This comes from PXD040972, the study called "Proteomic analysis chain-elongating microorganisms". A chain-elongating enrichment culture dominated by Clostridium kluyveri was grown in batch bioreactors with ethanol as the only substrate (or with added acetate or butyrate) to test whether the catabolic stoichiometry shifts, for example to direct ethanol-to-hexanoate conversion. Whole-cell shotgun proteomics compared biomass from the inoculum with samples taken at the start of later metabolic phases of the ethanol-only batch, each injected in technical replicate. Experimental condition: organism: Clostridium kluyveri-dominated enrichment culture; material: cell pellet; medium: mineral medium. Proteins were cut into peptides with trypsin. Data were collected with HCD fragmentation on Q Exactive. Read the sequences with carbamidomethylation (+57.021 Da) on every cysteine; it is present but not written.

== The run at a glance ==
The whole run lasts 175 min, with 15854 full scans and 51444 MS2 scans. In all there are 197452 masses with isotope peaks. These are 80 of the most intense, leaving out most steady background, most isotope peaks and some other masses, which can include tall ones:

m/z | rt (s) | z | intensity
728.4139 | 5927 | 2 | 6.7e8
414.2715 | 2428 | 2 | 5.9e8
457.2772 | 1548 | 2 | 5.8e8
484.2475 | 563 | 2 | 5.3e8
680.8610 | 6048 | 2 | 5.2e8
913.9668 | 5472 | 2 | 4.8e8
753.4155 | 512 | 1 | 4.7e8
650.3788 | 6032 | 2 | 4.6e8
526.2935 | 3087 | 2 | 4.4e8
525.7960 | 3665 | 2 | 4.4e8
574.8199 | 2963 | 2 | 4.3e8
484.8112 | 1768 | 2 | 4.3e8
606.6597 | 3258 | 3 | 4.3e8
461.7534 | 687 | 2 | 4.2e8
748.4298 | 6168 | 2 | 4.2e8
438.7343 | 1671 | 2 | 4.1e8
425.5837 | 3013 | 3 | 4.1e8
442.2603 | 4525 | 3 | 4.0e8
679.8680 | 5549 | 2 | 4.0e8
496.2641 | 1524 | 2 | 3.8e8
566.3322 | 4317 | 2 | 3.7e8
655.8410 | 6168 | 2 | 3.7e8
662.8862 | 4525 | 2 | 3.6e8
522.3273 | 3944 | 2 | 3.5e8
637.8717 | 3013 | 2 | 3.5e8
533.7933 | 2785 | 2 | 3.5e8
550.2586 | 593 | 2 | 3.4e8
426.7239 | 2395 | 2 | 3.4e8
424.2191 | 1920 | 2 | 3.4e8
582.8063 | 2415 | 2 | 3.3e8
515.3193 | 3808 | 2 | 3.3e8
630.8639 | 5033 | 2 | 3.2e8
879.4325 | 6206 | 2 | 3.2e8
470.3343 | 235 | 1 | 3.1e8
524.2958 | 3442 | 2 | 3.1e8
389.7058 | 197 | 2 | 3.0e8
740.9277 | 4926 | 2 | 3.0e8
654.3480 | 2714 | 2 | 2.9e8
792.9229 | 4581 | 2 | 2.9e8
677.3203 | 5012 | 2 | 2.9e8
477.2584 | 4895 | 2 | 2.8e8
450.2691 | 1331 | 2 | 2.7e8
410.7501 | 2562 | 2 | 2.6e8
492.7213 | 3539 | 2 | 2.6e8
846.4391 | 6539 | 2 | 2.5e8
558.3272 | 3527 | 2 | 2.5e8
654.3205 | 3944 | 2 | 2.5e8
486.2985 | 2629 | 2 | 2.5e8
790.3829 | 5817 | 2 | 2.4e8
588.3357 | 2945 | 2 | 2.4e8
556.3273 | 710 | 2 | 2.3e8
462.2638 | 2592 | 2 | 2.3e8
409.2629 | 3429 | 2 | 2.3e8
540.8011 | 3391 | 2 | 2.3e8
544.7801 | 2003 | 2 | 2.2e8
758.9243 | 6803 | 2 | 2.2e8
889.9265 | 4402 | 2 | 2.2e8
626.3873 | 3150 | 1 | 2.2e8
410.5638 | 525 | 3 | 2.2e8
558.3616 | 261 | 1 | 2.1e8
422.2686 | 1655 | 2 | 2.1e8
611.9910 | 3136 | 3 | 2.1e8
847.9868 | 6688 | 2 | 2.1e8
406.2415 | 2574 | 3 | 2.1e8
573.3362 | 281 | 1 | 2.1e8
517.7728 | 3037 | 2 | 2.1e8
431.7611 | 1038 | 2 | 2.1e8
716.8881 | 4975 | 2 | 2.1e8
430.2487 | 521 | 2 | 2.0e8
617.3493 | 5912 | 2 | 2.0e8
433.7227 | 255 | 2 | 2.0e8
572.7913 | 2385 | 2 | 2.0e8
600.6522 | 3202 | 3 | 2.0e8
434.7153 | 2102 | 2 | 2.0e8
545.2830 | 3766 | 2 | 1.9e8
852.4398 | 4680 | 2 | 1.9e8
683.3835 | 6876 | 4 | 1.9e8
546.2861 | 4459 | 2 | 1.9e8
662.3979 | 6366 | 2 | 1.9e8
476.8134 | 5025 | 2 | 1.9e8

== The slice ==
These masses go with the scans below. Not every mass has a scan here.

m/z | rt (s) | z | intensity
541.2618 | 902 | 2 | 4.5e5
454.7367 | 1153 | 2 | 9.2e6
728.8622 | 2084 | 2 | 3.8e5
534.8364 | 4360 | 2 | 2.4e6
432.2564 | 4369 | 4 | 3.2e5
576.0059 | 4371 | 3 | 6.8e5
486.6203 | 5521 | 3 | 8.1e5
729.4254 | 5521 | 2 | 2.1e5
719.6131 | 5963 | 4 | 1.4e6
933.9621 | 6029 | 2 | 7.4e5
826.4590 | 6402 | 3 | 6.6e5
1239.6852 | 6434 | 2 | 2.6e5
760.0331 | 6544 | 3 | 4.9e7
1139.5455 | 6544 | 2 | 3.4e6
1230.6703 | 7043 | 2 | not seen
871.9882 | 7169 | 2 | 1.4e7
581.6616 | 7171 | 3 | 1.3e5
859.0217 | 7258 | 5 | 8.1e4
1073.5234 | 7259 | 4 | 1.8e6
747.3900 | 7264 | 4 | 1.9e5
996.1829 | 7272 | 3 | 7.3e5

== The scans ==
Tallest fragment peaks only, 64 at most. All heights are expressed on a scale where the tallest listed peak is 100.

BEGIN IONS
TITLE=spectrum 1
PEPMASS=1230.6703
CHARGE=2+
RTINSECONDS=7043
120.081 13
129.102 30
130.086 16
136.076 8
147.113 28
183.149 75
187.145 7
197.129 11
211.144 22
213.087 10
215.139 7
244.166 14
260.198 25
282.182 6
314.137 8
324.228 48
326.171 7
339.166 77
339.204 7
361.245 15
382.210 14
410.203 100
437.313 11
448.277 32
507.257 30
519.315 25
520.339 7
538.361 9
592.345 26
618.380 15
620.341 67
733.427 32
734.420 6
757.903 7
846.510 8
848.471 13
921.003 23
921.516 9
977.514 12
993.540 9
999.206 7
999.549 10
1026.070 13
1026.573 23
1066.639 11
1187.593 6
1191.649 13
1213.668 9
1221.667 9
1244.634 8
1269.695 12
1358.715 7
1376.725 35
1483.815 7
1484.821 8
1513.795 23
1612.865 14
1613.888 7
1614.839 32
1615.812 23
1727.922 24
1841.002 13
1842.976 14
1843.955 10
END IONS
Fragment annotation:
  147.113 y_1+
  260.198 y_2+
  361.245 y_3+
  448.277 y_4+
  519.315 y_5+
  618.380 y_6+
  848.471 y_8+
  977.514 y_9+
  1191.649 y_11+
  1376.725 y_13+
  1513.795 y_14+
  1614.839 y_15+
  1727.922 y_16+
  1841.002 y_17+
  921.003 y_17++
  1026.070 y_19++
  339.166 b_3+
  410.203 b_4+
  507.257 b_5+
  620.341 b_6+
  733.427 b_7+
  846.510 b_8+
  1269.695 b_12+
  1483.815 b_14+
  1612.865 b_15+
  1842.976 b_17+
  129.102 y_1-H2O+
  130.086 y_1-NH3+
  1358.715 y_13-H2O+
  197.129 a_2+
  382.210 a_4+
  592.345 a_6+
  1221.667 prec-H2O++
  183.149 internal PI-CO
  187.145 internal LT-CO
  211.144 internal PI
  215.139 internal LT
  282.182 internal API
  324.228 internal PIL
  437.313 internal PILL
  538.361 internal PILLT
  1026.573 y_19++ iso1
  1484.821 b_14+ iso1
Peptide: (-17.03)-QLNAPILLTHGQTLETEVASTIK (0.99)

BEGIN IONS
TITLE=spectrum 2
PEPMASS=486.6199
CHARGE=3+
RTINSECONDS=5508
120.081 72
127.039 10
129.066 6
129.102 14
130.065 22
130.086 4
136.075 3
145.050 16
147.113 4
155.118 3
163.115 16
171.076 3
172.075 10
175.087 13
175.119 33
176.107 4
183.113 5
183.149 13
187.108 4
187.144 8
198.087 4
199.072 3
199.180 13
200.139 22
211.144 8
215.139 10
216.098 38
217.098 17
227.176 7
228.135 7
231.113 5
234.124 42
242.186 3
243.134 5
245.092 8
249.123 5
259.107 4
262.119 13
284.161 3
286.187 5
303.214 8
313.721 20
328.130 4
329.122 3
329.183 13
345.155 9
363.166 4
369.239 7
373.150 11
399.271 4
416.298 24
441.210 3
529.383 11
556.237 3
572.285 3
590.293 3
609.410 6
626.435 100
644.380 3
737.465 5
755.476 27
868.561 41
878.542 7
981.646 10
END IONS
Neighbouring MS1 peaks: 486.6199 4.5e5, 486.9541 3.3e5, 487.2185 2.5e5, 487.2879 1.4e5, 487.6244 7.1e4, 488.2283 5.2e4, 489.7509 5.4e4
Fragment annotation:
  175.119 y_1+
  303.214 y_2+
  416.298 y_3+
  529.383 y_4+
  626.435 y_5+
  313.721 y_5++
  755.476 y_6+
  868.561 y_7+
  981.646 y_8+
  262.119 b_2+
  363.166 b_3+
  590.293 b_5+
  286.187 y_2-NH3+
  399.271 y_3-NH3+
  200.139 y_3-NH3++
  609.410 y_5-NH3+
  737.465 y_6-H2O+
  369.239 y_6-H2O++
  245.092 b_2-NH3+
  345.155 b_3-H2O+
  572.285 b_5-H2O+
  234.124 a_2+
  183.149 internal PI-CO
  198.087 internal TN-H2O
  199.180 internal IL-CO
  211.144 internal PI
  215.139 internal LE-CO
  216.098 internal TN
  227.176 internal IL
  228.135 internal NI
  231.113 internal FT-H2O
  242.186 internal IK
  243.134 internal LE
  249.123 internal FT
  329.183 internal TNI
  120.081 immonium F
Peptide: NFTNILEPIIKR (0.99)

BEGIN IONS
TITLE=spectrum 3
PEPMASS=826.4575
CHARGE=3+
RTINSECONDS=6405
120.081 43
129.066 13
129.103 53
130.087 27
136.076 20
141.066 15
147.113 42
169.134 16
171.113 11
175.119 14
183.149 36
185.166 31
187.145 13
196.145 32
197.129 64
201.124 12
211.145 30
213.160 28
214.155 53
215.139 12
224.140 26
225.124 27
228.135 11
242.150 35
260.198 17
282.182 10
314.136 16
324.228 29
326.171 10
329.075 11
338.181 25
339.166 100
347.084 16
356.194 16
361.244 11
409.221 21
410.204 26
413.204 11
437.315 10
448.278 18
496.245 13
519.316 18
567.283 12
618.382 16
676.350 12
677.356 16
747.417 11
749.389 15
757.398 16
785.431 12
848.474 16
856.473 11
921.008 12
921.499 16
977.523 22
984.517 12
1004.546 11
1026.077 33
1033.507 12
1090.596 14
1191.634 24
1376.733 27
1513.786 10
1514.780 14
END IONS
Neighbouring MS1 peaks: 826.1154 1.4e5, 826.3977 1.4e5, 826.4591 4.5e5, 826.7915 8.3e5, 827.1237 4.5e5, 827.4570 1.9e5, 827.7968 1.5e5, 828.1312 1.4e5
Compared with scan 1, the neutral mass is about 17.02 Da heavier. The peaks in common include that scan's y_5+, y_6+, y_8+, y_9+, y_13+, y_14+, y_17++ and y_19++. Moved by the same mass: that scan's b_3+ to 356.194.
Fragment annotation:
  147.113 y_1+
  260.198 y_2+
  361.244 y_3+
  448.278 y_4+
  519.316 y_5+
  618.382 y_6+
  747.417 y_7+
  848.474 y_8+
  977.523 y_9+
  1090.596 y_10+
  1376.733 y_13+
  1513.786 y_14+
  757.398 y_14++
  921.008 y_17++
  1026.077 y_19++
  242.150 b_2+
  356.194 b_3+
  129.103 y_1-H2O+
  130.087 y_1-NH3+
  224.140 b_2-H2O+
  225.124 b_2-NH3+
  338.181 b_3-H2O+
  339.166 b_3-NH3+
  409.221 b_4-H2O+
  410.204 b_4-NH3+
  921.499 b_17-H2O++
  214.155 a_2+
  171.113 internal VA
  183.149 internal PI-CO
  187.145 internal LT-CO
  197.129 internal LT-H2O
  211.145 internal PI
  215.139 internal LT
  228.135 internal LN
  282.182 internal API
  324.228 internal PIL
  437.315 internal PILL
  1514.780 y_14+ iso1
Peptide: QLNAPILLTHGQTLETEVASTIK (0.99)

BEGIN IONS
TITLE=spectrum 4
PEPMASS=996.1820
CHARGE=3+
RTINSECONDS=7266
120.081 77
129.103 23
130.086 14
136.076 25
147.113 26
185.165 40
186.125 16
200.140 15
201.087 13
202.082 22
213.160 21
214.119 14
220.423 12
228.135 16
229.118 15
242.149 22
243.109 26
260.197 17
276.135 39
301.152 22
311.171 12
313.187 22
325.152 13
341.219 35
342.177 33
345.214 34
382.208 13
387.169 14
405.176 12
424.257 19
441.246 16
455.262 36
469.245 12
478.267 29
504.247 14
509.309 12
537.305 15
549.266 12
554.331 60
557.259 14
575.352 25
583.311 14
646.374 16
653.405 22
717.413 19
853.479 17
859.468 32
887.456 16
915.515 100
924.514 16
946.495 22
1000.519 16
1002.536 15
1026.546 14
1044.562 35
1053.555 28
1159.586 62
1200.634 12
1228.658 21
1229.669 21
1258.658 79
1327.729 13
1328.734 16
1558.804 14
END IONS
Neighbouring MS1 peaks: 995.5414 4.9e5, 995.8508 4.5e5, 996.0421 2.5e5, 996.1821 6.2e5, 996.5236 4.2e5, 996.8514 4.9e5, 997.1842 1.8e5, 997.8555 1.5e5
Fragment annotation:
  147.113 y_1+
  260.197 y_2+
  646.374 y_6+
  717.413 y_7+
  915.515 y_9+
  1044.562 y_10+
  1159.586 y_11+
  1258.658 y_12+
  1558.804 y_15+
  213.160 b_2+
  341.219 b_3+
  455.262 b_4+
  554.331 b_5+
  653.405 b_6+
  853.479 b_8+
  924.514 b_9+
  1053.555 b_10+
  1200.634 b_11+
  129.103 y_1-H2O+
  130.086 y_1-NH3+
  1026.546 y_10-H2O+
  537.305 b_5-NH3+
  185.165 a_2+
  186.125 internal NV-CO
  200.140 internal QV-CO
  201.087 internal EA
  202.082 internal SN
  214.119 internal NV
  228.135 internal QV
  229.118 internal VE
  242.149 internal IQ
  243.109 internal QN
  276.135 internal FQ
  301.152 internal VSN
  313.187 internal NVV
  342.177 internal QNV
  387.169 internal EFQ-H2O
  405.176 internal EFQ
  441.246 internal QNVV
  504.247 internal EFQV
  557.259 internal PTAASE
  120.081 immonium F
Peptide: VIQNVVEAAEFQVSNVVDEPTAASEVLK selected as M+1 (0.80) or VIQNVVEAAEFQ(+0.98)VSNVVDEPTAASEVLK (0.15)

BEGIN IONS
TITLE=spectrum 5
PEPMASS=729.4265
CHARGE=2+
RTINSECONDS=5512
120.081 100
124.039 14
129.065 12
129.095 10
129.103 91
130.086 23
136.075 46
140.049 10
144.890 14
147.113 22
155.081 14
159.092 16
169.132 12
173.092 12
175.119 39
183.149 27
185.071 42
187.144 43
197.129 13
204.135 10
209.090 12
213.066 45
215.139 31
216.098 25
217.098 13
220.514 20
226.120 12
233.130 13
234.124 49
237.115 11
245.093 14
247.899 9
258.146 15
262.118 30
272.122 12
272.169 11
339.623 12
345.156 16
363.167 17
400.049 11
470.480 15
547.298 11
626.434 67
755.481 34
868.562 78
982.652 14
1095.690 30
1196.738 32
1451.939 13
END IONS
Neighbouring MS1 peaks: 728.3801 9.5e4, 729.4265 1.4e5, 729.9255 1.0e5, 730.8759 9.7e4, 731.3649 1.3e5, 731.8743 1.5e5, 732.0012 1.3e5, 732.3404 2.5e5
The same neutral mass as scan 2, in a different charge state and at about the same time. The peaks in common include that scan's b_2+, b_3+, y_1+, y_5+, y_6+ and y_7+.
Fragment annotation:
  175.119 y_1+
  626.434 y_5+
  755.481 y_6+
  868.562 y_7+
  1095.690 y_9+
  1196.738 y_10+
  262.118 b_2+
  363.167 b_3+
  245.093 b_2-NH3+
  345.156 b_3-H2O+
  234.124 a_2+
  216.098 internal TN
  120.081 immonium F
Peptide: NFTNILEPIIKR (0.99)

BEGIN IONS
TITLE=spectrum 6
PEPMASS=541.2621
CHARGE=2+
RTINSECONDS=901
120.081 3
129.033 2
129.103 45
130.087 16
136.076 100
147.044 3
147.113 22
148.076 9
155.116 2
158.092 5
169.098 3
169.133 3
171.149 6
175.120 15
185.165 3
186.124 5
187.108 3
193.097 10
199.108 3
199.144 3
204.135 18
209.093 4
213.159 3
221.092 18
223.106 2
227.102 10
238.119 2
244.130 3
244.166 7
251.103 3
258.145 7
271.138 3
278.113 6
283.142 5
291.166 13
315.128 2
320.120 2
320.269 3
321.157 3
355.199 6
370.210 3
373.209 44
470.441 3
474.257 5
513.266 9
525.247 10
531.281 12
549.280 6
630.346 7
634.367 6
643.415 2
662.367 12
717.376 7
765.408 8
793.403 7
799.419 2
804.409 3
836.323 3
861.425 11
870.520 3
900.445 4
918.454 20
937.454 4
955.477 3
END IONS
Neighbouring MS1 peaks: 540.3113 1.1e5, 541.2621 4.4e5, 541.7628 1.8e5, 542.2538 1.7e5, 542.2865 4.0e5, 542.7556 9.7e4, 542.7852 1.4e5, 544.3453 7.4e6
Fragment annotation:
  147.113 y_1+
  373.209 y_3+
  474.257 y_4+
  531.281 y_5+
  630.346 y_6+
  717.376 y_7+
  804.409 y_8+
  861.425 y_9+
  918.454 y_10+
  221.092 b_2+
  278.113 b_3+
  129.103 y_1-H2O+
  130.087 y_1-NH3+
  258.145 y_2-H2O+
  355.199 y_3-H2O+
  513.266 y_5-H2O+
  900.445 y_10-H2O+
  193.097 a_2+
  169.098 internal SV-H2O
  187.108 internal SV
  199.108 internal TP
  209.093 internal PE-H2O
  227.102 internal PE
  244.130 internal SVG
  136.076 immonium Y
Peptide: YGGSSVGTPEK (0.99)

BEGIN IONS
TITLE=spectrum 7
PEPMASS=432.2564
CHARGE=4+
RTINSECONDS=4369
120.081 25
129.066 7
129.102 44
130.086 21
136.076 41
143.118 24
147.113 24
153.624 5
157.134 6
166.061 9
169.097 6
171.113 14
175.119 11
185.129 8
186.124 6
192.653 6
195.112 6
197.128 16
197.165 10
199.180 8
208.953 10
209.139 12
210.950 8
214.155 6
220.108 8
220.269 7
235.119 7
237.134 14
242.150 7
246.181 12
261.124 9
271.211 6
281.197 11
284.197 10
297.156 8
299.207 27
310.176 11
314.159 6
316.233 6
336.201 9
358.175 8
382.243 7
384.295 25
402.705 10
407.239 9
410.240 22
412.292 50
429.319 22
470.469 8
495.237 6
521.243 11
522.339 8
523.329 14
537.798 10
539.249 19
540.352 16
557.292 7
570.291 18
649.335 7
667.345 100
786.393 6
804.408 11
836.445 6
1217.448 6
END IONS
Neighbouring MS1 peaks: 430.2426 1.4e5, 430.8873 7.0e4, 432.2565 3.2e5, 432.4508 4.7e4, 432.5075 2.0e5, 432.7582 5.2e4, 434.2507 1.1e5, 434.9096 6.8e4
Fragment annotation:
  147.113 y_1+
  310.176 y_2+
  570.291 y_4+
  667.345 y_5+
  804.408 y_6+
  402.705 y_6++
  186.124 b_2+
  299.207 b_3+
  412.292 b_4+
  540.352 b_5+
  129.102 y_1-H2O+
  130.086 y_1-NH3+
  169.097 b_2-NH3+
  281.197 b_3-H2O+
  522.339 b_5-H2O+
  523.329 b_5-NH3+
  271.211 a_3+
  384.295 a_4+
  143.118 internal GL-CO
  157.134 internal IA-CO
  171.113 internal GL
  185.129 internal IA
  195.112 internal PP
  209.139 internal VH-CO
  214.155 internal IQ-CO
  235.119 internal HP
  237.134 internal VH
  242.150 internal IQ
  261.124 internal PY
  284.197 internal GLI
  336.201 internal VVH
  358.175 internal PPY
  407.239 internal AVVH
  495.237 internal HPPY
  521.243 internal PPYY
  136.076 immonium Y
Peptide: KGLIQIAVVHPPYYK (0.99)

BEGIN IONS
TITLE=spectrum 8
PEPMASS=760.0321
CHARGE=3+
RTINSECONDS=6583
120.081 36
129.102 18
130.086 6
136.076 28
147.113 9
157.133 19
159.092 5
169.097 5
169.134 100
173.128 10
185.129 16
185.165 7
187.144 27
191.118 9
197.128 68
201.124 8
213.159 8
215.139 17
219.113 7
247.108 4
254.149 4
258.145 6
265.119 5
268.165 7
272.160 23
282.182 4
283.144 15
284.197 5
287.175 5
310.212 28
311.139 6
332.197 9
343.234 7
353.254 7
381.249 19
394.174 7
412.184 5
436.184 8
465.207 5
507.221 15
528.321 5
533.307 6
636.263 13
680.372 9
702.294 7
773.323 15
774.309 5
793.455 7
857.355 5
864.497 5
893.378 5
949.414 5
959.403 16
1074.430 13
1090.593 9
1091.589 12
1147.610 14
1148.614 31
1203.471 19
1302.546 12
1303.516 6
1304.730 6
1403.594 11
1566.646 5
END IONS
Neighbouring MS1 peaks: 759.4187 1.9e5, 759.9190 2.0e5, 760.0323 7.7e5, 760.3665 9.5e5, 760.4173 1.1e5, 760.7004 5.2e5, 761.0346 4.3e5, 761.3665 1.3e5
Fragment annotation:
  147.113 y_1+
  436.184 y_3+
  507.221 y_4+
  636.263 y_5+
  773.323 y_6+
  959.403 y_7+
  1074.430 y_8+
  1203.471 y_9+
  1302.546 y_10+
  1403.594 y_11+
  702.294 y_11++
  1566.646 y_12+
  857.355 y_13++
  949.414 y_15++
  185.129 b_2+
  282.182 b_3+
  381.249 b_4+
  129.102 y_1-H2O+
  130.086 y_1-NH3+
  258.145 y_2-H2O+
  157.133 a_2+
  353.254 a_4+
  268.165 internal APV
  284.197 internal VLA
  310.212 internal PVL
  332.197 internal LAF
  394.174 internal FYT-H2O
  412.184 internal FYT
  528.321 internal PVLAF
  120.081 immonium F
  136.076 immonium Y
  159.092 immonium W
Peptide: LAPVLAFYTVEDWHEACEK (0.99)

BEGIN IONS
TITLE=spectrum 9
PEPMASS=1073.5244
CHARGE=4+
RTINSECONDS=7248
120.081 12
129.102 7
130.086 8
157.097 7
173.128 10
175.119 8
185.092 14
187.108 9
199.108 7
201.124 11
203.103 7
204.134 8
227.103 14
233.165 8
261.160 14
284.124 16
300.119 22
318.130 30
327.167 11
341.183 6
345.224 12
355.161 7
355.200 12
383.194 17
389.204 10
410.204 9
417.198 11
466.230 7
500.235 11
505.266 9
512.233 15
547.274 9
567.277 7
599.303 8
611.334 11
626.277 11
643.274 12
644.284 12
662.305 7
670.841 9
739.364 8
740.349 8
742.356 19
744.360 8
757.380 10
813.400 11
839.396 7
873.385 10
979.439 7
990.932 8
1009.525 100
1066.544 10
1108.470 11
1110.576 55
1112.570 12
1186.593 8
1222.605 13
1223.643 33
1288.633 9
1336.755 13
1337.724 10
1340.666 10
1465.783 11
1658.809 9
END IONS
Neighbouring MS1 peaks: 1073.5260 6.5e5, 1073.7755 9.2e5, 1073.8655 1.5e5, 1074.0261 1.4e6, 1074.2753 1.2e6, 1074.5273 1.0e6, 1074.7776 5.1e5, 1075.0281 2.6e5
Fragment annotation:
  175.119 y_1+
  345.224 y_3+
  611.334 y_5+
  813.400 y_7+
  1009.525 y_9+
  505.266 y_9++
  1110.576 y_10+
  1223.643 y_11+
  1336.755 y_12+
  1465.783 y_13+
  1222.605 y_22++
  1658.809 y_30++
  203.103 b_2+
  318.130 b_3+
  417.198 b_4+
  662.305 b_7+
  547.274 y_10-NH3++
  185.092 b_2-H2O+
  300.119 b_3-H2O+
  500.235 b_5-H2O+
  644.284 b_7-H2O+
  757.380 b_8-H2O+
  389.204 a_4+
  129.102 internal GV-CO
  157.097 internal GV
  173.128 internal VT-CO
  199.108 internal TP
  201.124 internal VT
  227.103 internal PE
  284.124 internal PEG
  383.194 internal PEGV
  512.233 internal PEGVE
  643.274 internal PEGVEM
Peptide: TTDVTGSISLPEGVEMVMPGDHIDMNVELITPVAMHEGLR (0.90)

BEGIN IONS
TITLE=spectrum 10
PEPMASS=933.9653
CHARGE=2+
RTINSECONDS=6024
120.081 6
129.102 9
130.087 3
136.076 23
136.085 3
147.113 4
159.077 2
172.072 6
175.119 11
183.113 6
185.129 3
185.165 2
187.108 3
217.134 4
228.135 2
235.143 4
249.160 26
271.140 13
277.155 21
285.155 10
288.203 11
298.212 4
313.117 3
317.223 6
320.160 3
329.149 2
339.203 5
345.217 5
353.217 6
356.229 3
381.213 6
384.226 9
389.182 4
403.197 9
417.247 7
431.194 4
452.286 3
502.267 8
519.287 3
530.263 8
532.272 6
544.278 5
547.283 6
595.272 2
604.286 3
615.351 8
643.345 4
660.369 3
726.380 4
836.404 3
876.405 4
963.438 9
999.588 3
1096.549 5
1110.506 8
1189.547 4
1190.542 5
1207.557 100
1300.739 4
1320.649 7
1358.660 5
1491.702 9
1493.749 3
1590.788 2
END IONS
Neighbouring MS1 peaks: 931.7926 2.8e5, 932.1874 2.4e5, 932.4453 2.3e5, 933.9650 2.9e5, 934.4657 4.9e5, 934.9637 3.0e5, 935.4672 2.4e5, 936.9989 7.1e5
Fragment annotation:
  175.119 y_1+
  288.203 y_2+
  417.247 y_3+
  532.272 y_4+
  876.405 y_7+
  963.438 y_8+
  1110.506 y_9+
  1207.557 y_10+
  604.286 y_10++
  1320.649 y_11+
  1491.702 y_13+
  1590.788 y_14+
  277.155 b_2+
  547.283 b_5+
  660.369 b_6+
  1189.547 y_10-H2O+
  1190.542 y_10-NH3+
  595.272 y_10-H2O++
  530.263 b_5-NH3+
  643.345 b_6-NH3+
  249.160 a_2+
  172.072 internal GN
  228.135 internal NL
  271.140 internal VGN
  285.155 internal GNL
  320.160 internal YVG
  384.226 internal VGNL
  120.081 immonium F
  136.076 immonium Y
Peptide: LYVGNLPFSTNEDEIR (0.99)

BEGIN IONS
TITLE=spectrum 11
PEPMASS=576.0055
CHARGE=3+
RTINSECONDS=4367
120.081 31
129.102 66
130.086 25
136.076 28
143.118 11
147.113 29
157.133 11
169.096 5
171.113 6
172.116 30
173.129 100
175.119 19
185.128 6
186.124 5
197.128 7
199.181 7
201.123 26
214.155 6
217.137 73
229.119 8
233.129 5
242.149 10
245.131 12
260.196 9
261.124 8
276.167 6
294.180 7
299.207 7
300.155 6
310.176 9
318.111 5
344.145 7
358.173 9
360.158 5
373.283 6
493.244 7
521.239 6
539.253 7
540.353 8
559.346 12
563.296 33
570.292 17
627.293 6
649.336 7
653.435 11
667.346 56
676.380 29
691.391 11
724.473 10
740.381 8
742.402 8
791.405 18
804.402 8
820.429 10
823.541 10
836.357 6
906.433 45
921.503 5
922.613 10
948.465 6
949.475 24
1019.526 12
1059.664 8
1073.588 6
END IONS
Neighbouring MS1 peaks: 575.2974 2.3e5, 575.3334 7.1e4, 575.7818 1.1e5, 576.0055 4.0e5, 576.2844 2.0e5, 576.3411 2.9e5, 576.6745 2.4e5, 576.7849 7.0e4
Same neutral mass as scan 7, in a different charge state and at about the same time. The peaks in common include that scan's b_2+, b_3+, b_5+, y_1+, y_2+, y_4+, y_5+ and y_6+.
Fragment annotation:
  147.113 y_1+
  310.176 y_2+
  570.292 y_4+
  667.346 y_5+
  804.402 y_6+
  1073.588 y_9+
  186.124 b_2+
  299.207 b_3+
  540.353 b_5+
  653.435 b_6+
  724.473 b_7+
  823.541 b_8+
  922.613 b_9+
  1059.664 b_10+
  129.102 y_1-H2O+
  130.086 y_1-NH3+
  169.096 b_2-NH3+
  358.173 internal PPY
  521.239 internal PPYY
  136.076 immonium Y
Peptide: KGLIQIAVVHPPYYK (0.99)

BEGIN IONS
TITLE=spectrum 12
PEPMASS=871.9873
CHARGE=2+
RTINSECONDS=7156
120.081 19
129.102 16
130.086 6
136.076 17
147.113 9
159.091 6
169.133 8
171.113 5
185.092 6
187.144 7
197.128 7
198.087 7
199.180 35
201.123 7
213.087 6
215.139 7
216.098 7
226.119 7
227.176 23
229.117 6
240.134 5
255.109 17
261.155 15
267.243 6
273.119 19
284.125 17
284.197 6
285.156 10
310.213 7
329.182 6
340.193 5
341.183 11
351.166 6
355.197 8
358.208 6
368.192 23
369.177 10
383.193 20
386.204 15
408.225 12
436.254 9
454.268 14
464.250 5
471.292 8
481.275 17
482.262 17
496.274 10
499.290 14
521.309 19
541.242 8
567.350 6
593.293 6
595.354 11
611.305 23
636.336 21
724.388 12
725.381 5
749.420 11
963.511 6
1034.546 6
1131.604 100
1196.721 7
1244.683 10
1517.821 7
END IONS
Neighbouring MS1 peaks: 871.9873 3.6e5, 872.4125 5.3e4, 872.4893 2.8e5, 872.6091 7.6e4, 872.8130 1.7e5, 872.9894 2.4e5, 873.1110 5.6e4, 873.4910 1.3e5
Fragment annotation:
  147.113 y_1+
  261.155 y_2+
  408.225 y_3+
  521.309 y_4+
  636.336 y_5+
  749.420 y_6+
  963.511 y_8+
  482.262 y_8++
  1034.546 y_9+
  1131.604 y_10+
  1244.683 y_11+
  227.176 b_2+
  284.197 b_3+
  499.290 b_5+
  129.102 y_1-H2O+
  130.086 y_1-NH3+
  481.275 b_5-H2O+
  199.180 a_2+
  471.292 a_5+
  171.113 internal LG
  187.144 internal TL-CO
  197.128 internal TL-H2O
  198.087 internal NT-H2O
  201.123 internal ID-CO
  215.139 internal TL
  216.098 internal NT
  229.117 internal ID
  255.109 internal GNT-H2O
  273.119 internal GNT
  284.125 internal PAD
  285.156 internal LGN
  329.182 internal NTL
  383.193 internal PADV
  386.204 internal LGNT
  496.274 internal PADVI
  611.305 internal PADVID
  120.081 immonium F
Peptide: ILGNTLPADVIDLFNK (0.99)

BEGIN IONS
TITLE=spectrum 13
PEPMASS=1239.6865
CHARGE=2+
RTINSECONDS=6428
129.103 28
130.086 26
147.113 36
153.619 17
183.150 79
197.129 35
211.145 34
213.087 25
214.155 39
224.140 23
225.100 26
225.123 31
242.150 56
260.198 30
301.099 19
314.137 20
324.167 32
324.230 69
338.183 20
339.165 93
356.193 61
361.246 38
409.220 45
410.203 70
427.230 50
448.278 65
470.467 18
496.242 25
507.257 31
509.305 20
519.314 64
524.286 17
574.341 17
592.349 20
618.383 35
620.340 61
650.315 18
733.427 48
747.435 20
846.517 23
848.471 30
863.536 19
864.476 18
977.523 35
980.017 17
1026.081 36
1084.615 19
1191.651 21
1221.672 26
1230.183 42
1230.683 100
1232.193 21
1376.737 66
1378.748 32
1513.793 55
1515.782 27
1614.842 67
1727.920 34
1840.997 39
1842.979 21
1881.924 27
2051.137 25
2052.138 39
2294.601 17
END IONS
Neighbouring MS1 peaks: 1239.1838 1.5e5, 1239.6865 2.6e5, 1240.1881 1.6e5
Fragment annotation:
  147.113 y_1+
  260.198 y_2+
  361.246 y_3+
  448.278 y_4+
  519.314 y_5+
  618.383 y_6+
  747.435 y_7+
  848.471 y_8+
  977.523 y_9+
  1191.651 y_11+
  1376.737 y_13+
  1513.793 y_14+
  1614.842 y_15+
  1727.920 y_16+
  864.476 y_16++
  1840.997 y_17+
  2051.137 y_19+
  1026.081 y_19++
  242.150 b_2+
  356.193 b_3+
  427.230 b_4+
  524.286 b_5+
  863.536 b_8+
  980.017 b_18++
  129.103 y_1-H2O+
  130.086 y_1-NH3+
  224.140 b_2-H2O+
  225.123 b_2-NH3+
  338.183 b_3-H2O+
  339.165 b_3-NH3+
  409.220 b_4-H2O+
  410.203 b_4-NH3+
  507.257 b_5-NH3+
  620.340 b_6-NH3+
  733.427 b_7-NH3+
  846.517 b_8-NH3+
  1084.615 b_10-NH3+
  1842.979 b_17-NH3+
  214.155 a_2+
  1230.183 prec-H2O++
  1230.683 prec-NH3++
  183.150 internal PI-CO
  211.145 internal PI
  324.230 internal PIL
  2052.138 y_19+ iso1
Peptide: QLNAPILLTHGQTLETEVASTIK selected as M+1 (0.99)

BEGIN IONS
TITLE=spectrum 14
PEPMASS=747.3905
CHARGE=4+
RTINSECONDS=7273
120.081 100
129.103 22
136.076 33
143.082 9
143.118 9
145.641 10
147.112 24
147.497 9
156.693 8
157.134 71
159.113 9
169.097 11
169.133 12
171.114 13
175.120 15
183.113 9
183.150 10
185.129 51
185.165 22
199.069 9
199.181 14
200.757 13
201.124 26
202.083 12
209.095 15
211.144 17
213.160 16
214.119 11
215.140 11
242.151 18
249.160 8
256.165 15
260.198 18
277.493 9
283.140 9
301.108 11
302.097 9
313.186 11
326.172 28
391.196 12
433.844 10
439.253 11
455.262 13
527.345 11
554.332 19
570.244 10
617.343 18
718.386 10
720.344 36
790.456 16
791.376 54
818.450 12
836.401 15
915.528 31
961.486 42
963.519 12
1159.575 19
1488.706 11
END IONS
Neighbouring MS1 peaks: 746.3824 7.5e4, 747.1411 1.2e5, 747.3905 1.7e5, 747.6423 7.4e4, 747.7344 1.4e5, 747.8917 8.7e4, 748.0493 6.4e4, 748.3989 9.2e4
Fragment annotation:
  147.112 y_1+
  260.198 y_2+
  818.450 y_8+
  915.528 y_9+
  1159.575 y_11+
  213.160 b_2+
  455.262 b_4+
  554.332 b_5+
  129.103 y_1-H2O+
  185.165 a_2+
  313.186 internal NVV
  120.081 immonium F
Peptide: VIQNVVEAAEFQVSNVVDEPTAASEVLK selected as M+1 (0.80) or VIQNVVEAAEFQVSN(+0.98)VVDEPTAASEVLK (0.05)

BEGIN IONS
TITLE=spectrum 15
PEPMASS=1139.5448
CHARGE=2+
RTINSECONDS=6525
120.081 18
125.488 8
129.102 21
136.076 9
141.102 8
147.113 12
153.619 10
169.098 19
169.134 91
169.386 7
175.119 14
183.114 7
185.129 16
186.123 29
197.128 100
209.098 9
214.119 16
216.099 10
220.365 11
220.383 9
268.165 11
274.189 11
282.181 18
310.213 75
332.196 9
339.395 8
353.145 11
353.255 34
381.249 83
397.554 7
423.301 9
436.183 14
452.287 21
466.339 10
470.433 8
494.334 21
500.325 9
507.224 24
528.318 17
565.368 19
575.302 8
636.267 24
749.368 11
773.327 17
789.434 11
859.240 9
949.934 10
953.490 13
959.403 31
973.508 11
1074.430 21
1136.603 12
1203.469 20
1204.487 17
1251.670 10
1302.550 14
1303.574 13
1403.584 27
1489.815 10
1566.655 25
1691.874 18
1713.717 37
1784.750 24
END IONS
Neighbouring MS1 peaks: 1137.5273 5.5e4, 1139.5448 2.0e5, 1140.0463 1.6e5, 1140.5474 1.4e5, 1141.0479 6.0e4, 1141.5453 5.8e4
The same neutral mass as scan 8, in a different charge state. The peaks in common include that scan's y_5+, y_6+, y_7+, y_8+, y_9+, y_10+, y_11+ and y_12+.
Fragment annotation:
  147.113 y_1+
  436.183 y_3+
  507.224 y_4+
  636.267 y_5+
  773.327 y_6+
  959.403 y_7+
  1074.430 y_8+
  1203.469 y_9+
  1302.550 y_10+
  1403.584 y_11+
  1566.655 y_12+
  1713.717 y_13+
  1784.750 y_14+
  185.129 b_2+
  282.181 b_3+
  381.249 b_4+
  494.334 b_5+
  565.368 b_6+
  129.102 y_1-H2O+
  353.255 a_4+
  466.339 a_5+
  268.165 internal APV
  310.213 internal PVL
  332.196 internal LAF
  528.318 internal PVLAF
  120.081 immonium F
  136.076 immonium Y
Peptide: LAPVLAFYTVEDWHEACEK (0.99)

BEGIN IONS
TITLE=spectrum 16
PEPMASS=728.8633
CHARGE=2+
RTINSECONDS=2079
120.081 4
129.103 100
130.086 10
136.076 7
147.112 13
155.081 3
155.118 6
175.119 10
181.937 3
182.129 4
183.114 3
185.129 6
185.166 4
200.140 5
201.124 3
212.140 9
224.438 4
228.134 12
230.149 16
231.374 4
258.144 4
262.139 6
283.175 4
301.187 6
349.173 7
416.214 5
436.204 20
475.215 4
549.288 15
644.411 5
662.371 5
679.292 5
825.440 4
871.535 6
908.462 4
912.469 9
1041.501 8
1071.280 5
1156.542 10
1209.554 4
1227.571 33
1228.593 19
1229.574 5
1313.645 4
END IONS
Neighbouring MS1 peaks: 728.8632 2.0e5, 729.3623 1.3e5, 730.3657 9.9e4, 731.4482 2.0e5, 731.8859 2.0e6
Fragment annotation:
  147.112 y_1+
  262.139 y_2+
  349.173 y_3+
  436.204 y_4+
  549.288 y_5+
  662.371 y_6+
  825.440 y_7+
  912.469 y_8+
  1041.501 y_9+
  1156.542 y_10+
  1227.571 y_11+
  230.149 b_2+
  301.187 b_3+
  416.214 b_4+
  129.103 y_1-H2O+
  130.086 y_1-NH3+
  1209.554 y_11-H2O+
  212.140 b_2-H2O+
  283.175 b_3-H2O+
  183.114 internal LS-H2O
  200.140 internal KA
  201.124 internal LS
  136.076 immonium Y
Peptide: TKADESYLLSSDK (0.99)

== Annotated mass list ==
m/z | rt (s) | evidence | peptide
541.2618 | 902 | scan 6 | YGGSSVGTPEK
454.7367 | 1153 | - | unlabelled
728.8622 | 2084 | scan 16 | TKADESYLLSSDK
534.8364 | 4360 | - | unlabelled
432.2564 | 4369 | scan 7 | KGLIQIAVVHPPYYK
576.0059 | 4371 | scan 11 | KGLIQIAVVHPPYYK
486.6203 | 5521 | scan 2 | NFTNILEPIIKR
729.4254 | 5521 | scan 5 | NFTNILEPIIKR
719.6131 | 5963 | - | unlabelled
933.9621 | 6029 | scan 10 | LYVGNLPFSTNEDEIR
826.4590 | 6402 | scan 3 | QLNAPILLTHGQTLETEVASTIK
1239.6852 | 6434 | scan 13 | QLNAPILLTHGQTLETEVASTIK selected as M+1
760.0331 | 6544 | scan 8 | LAPVLAFYTVEDWHEACEK
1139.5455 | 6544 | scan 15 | LAPVLAFYTVEDWHEACEK
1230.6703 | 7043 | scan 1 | (-17.03)-QLNAPILLTHGQTLETEVASTIK
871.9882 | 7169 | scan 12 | ILGNTLPADVIDLFNK
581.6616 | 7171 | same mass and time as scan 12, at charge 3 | ILGNTLPADVIDLFNK
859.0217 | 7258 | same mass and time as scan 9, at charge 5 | TTDVTGSISLPEGVEMVMPGDHIDMNVELITPVAMHEGLR
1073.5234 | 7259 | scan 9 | TTDVTGSISLPEGVEMVMPGDHIDMNVELITPVAMHEGLR
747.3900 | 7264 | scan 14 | VIQNVVEAAEFQVSNVVDEPTAASEVLK selected as M+1 (uncertain)
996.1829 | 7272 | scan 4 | VIQNVVEAAEFQVSNVVDEPTAASEVLK selected as M+1 (uncertain)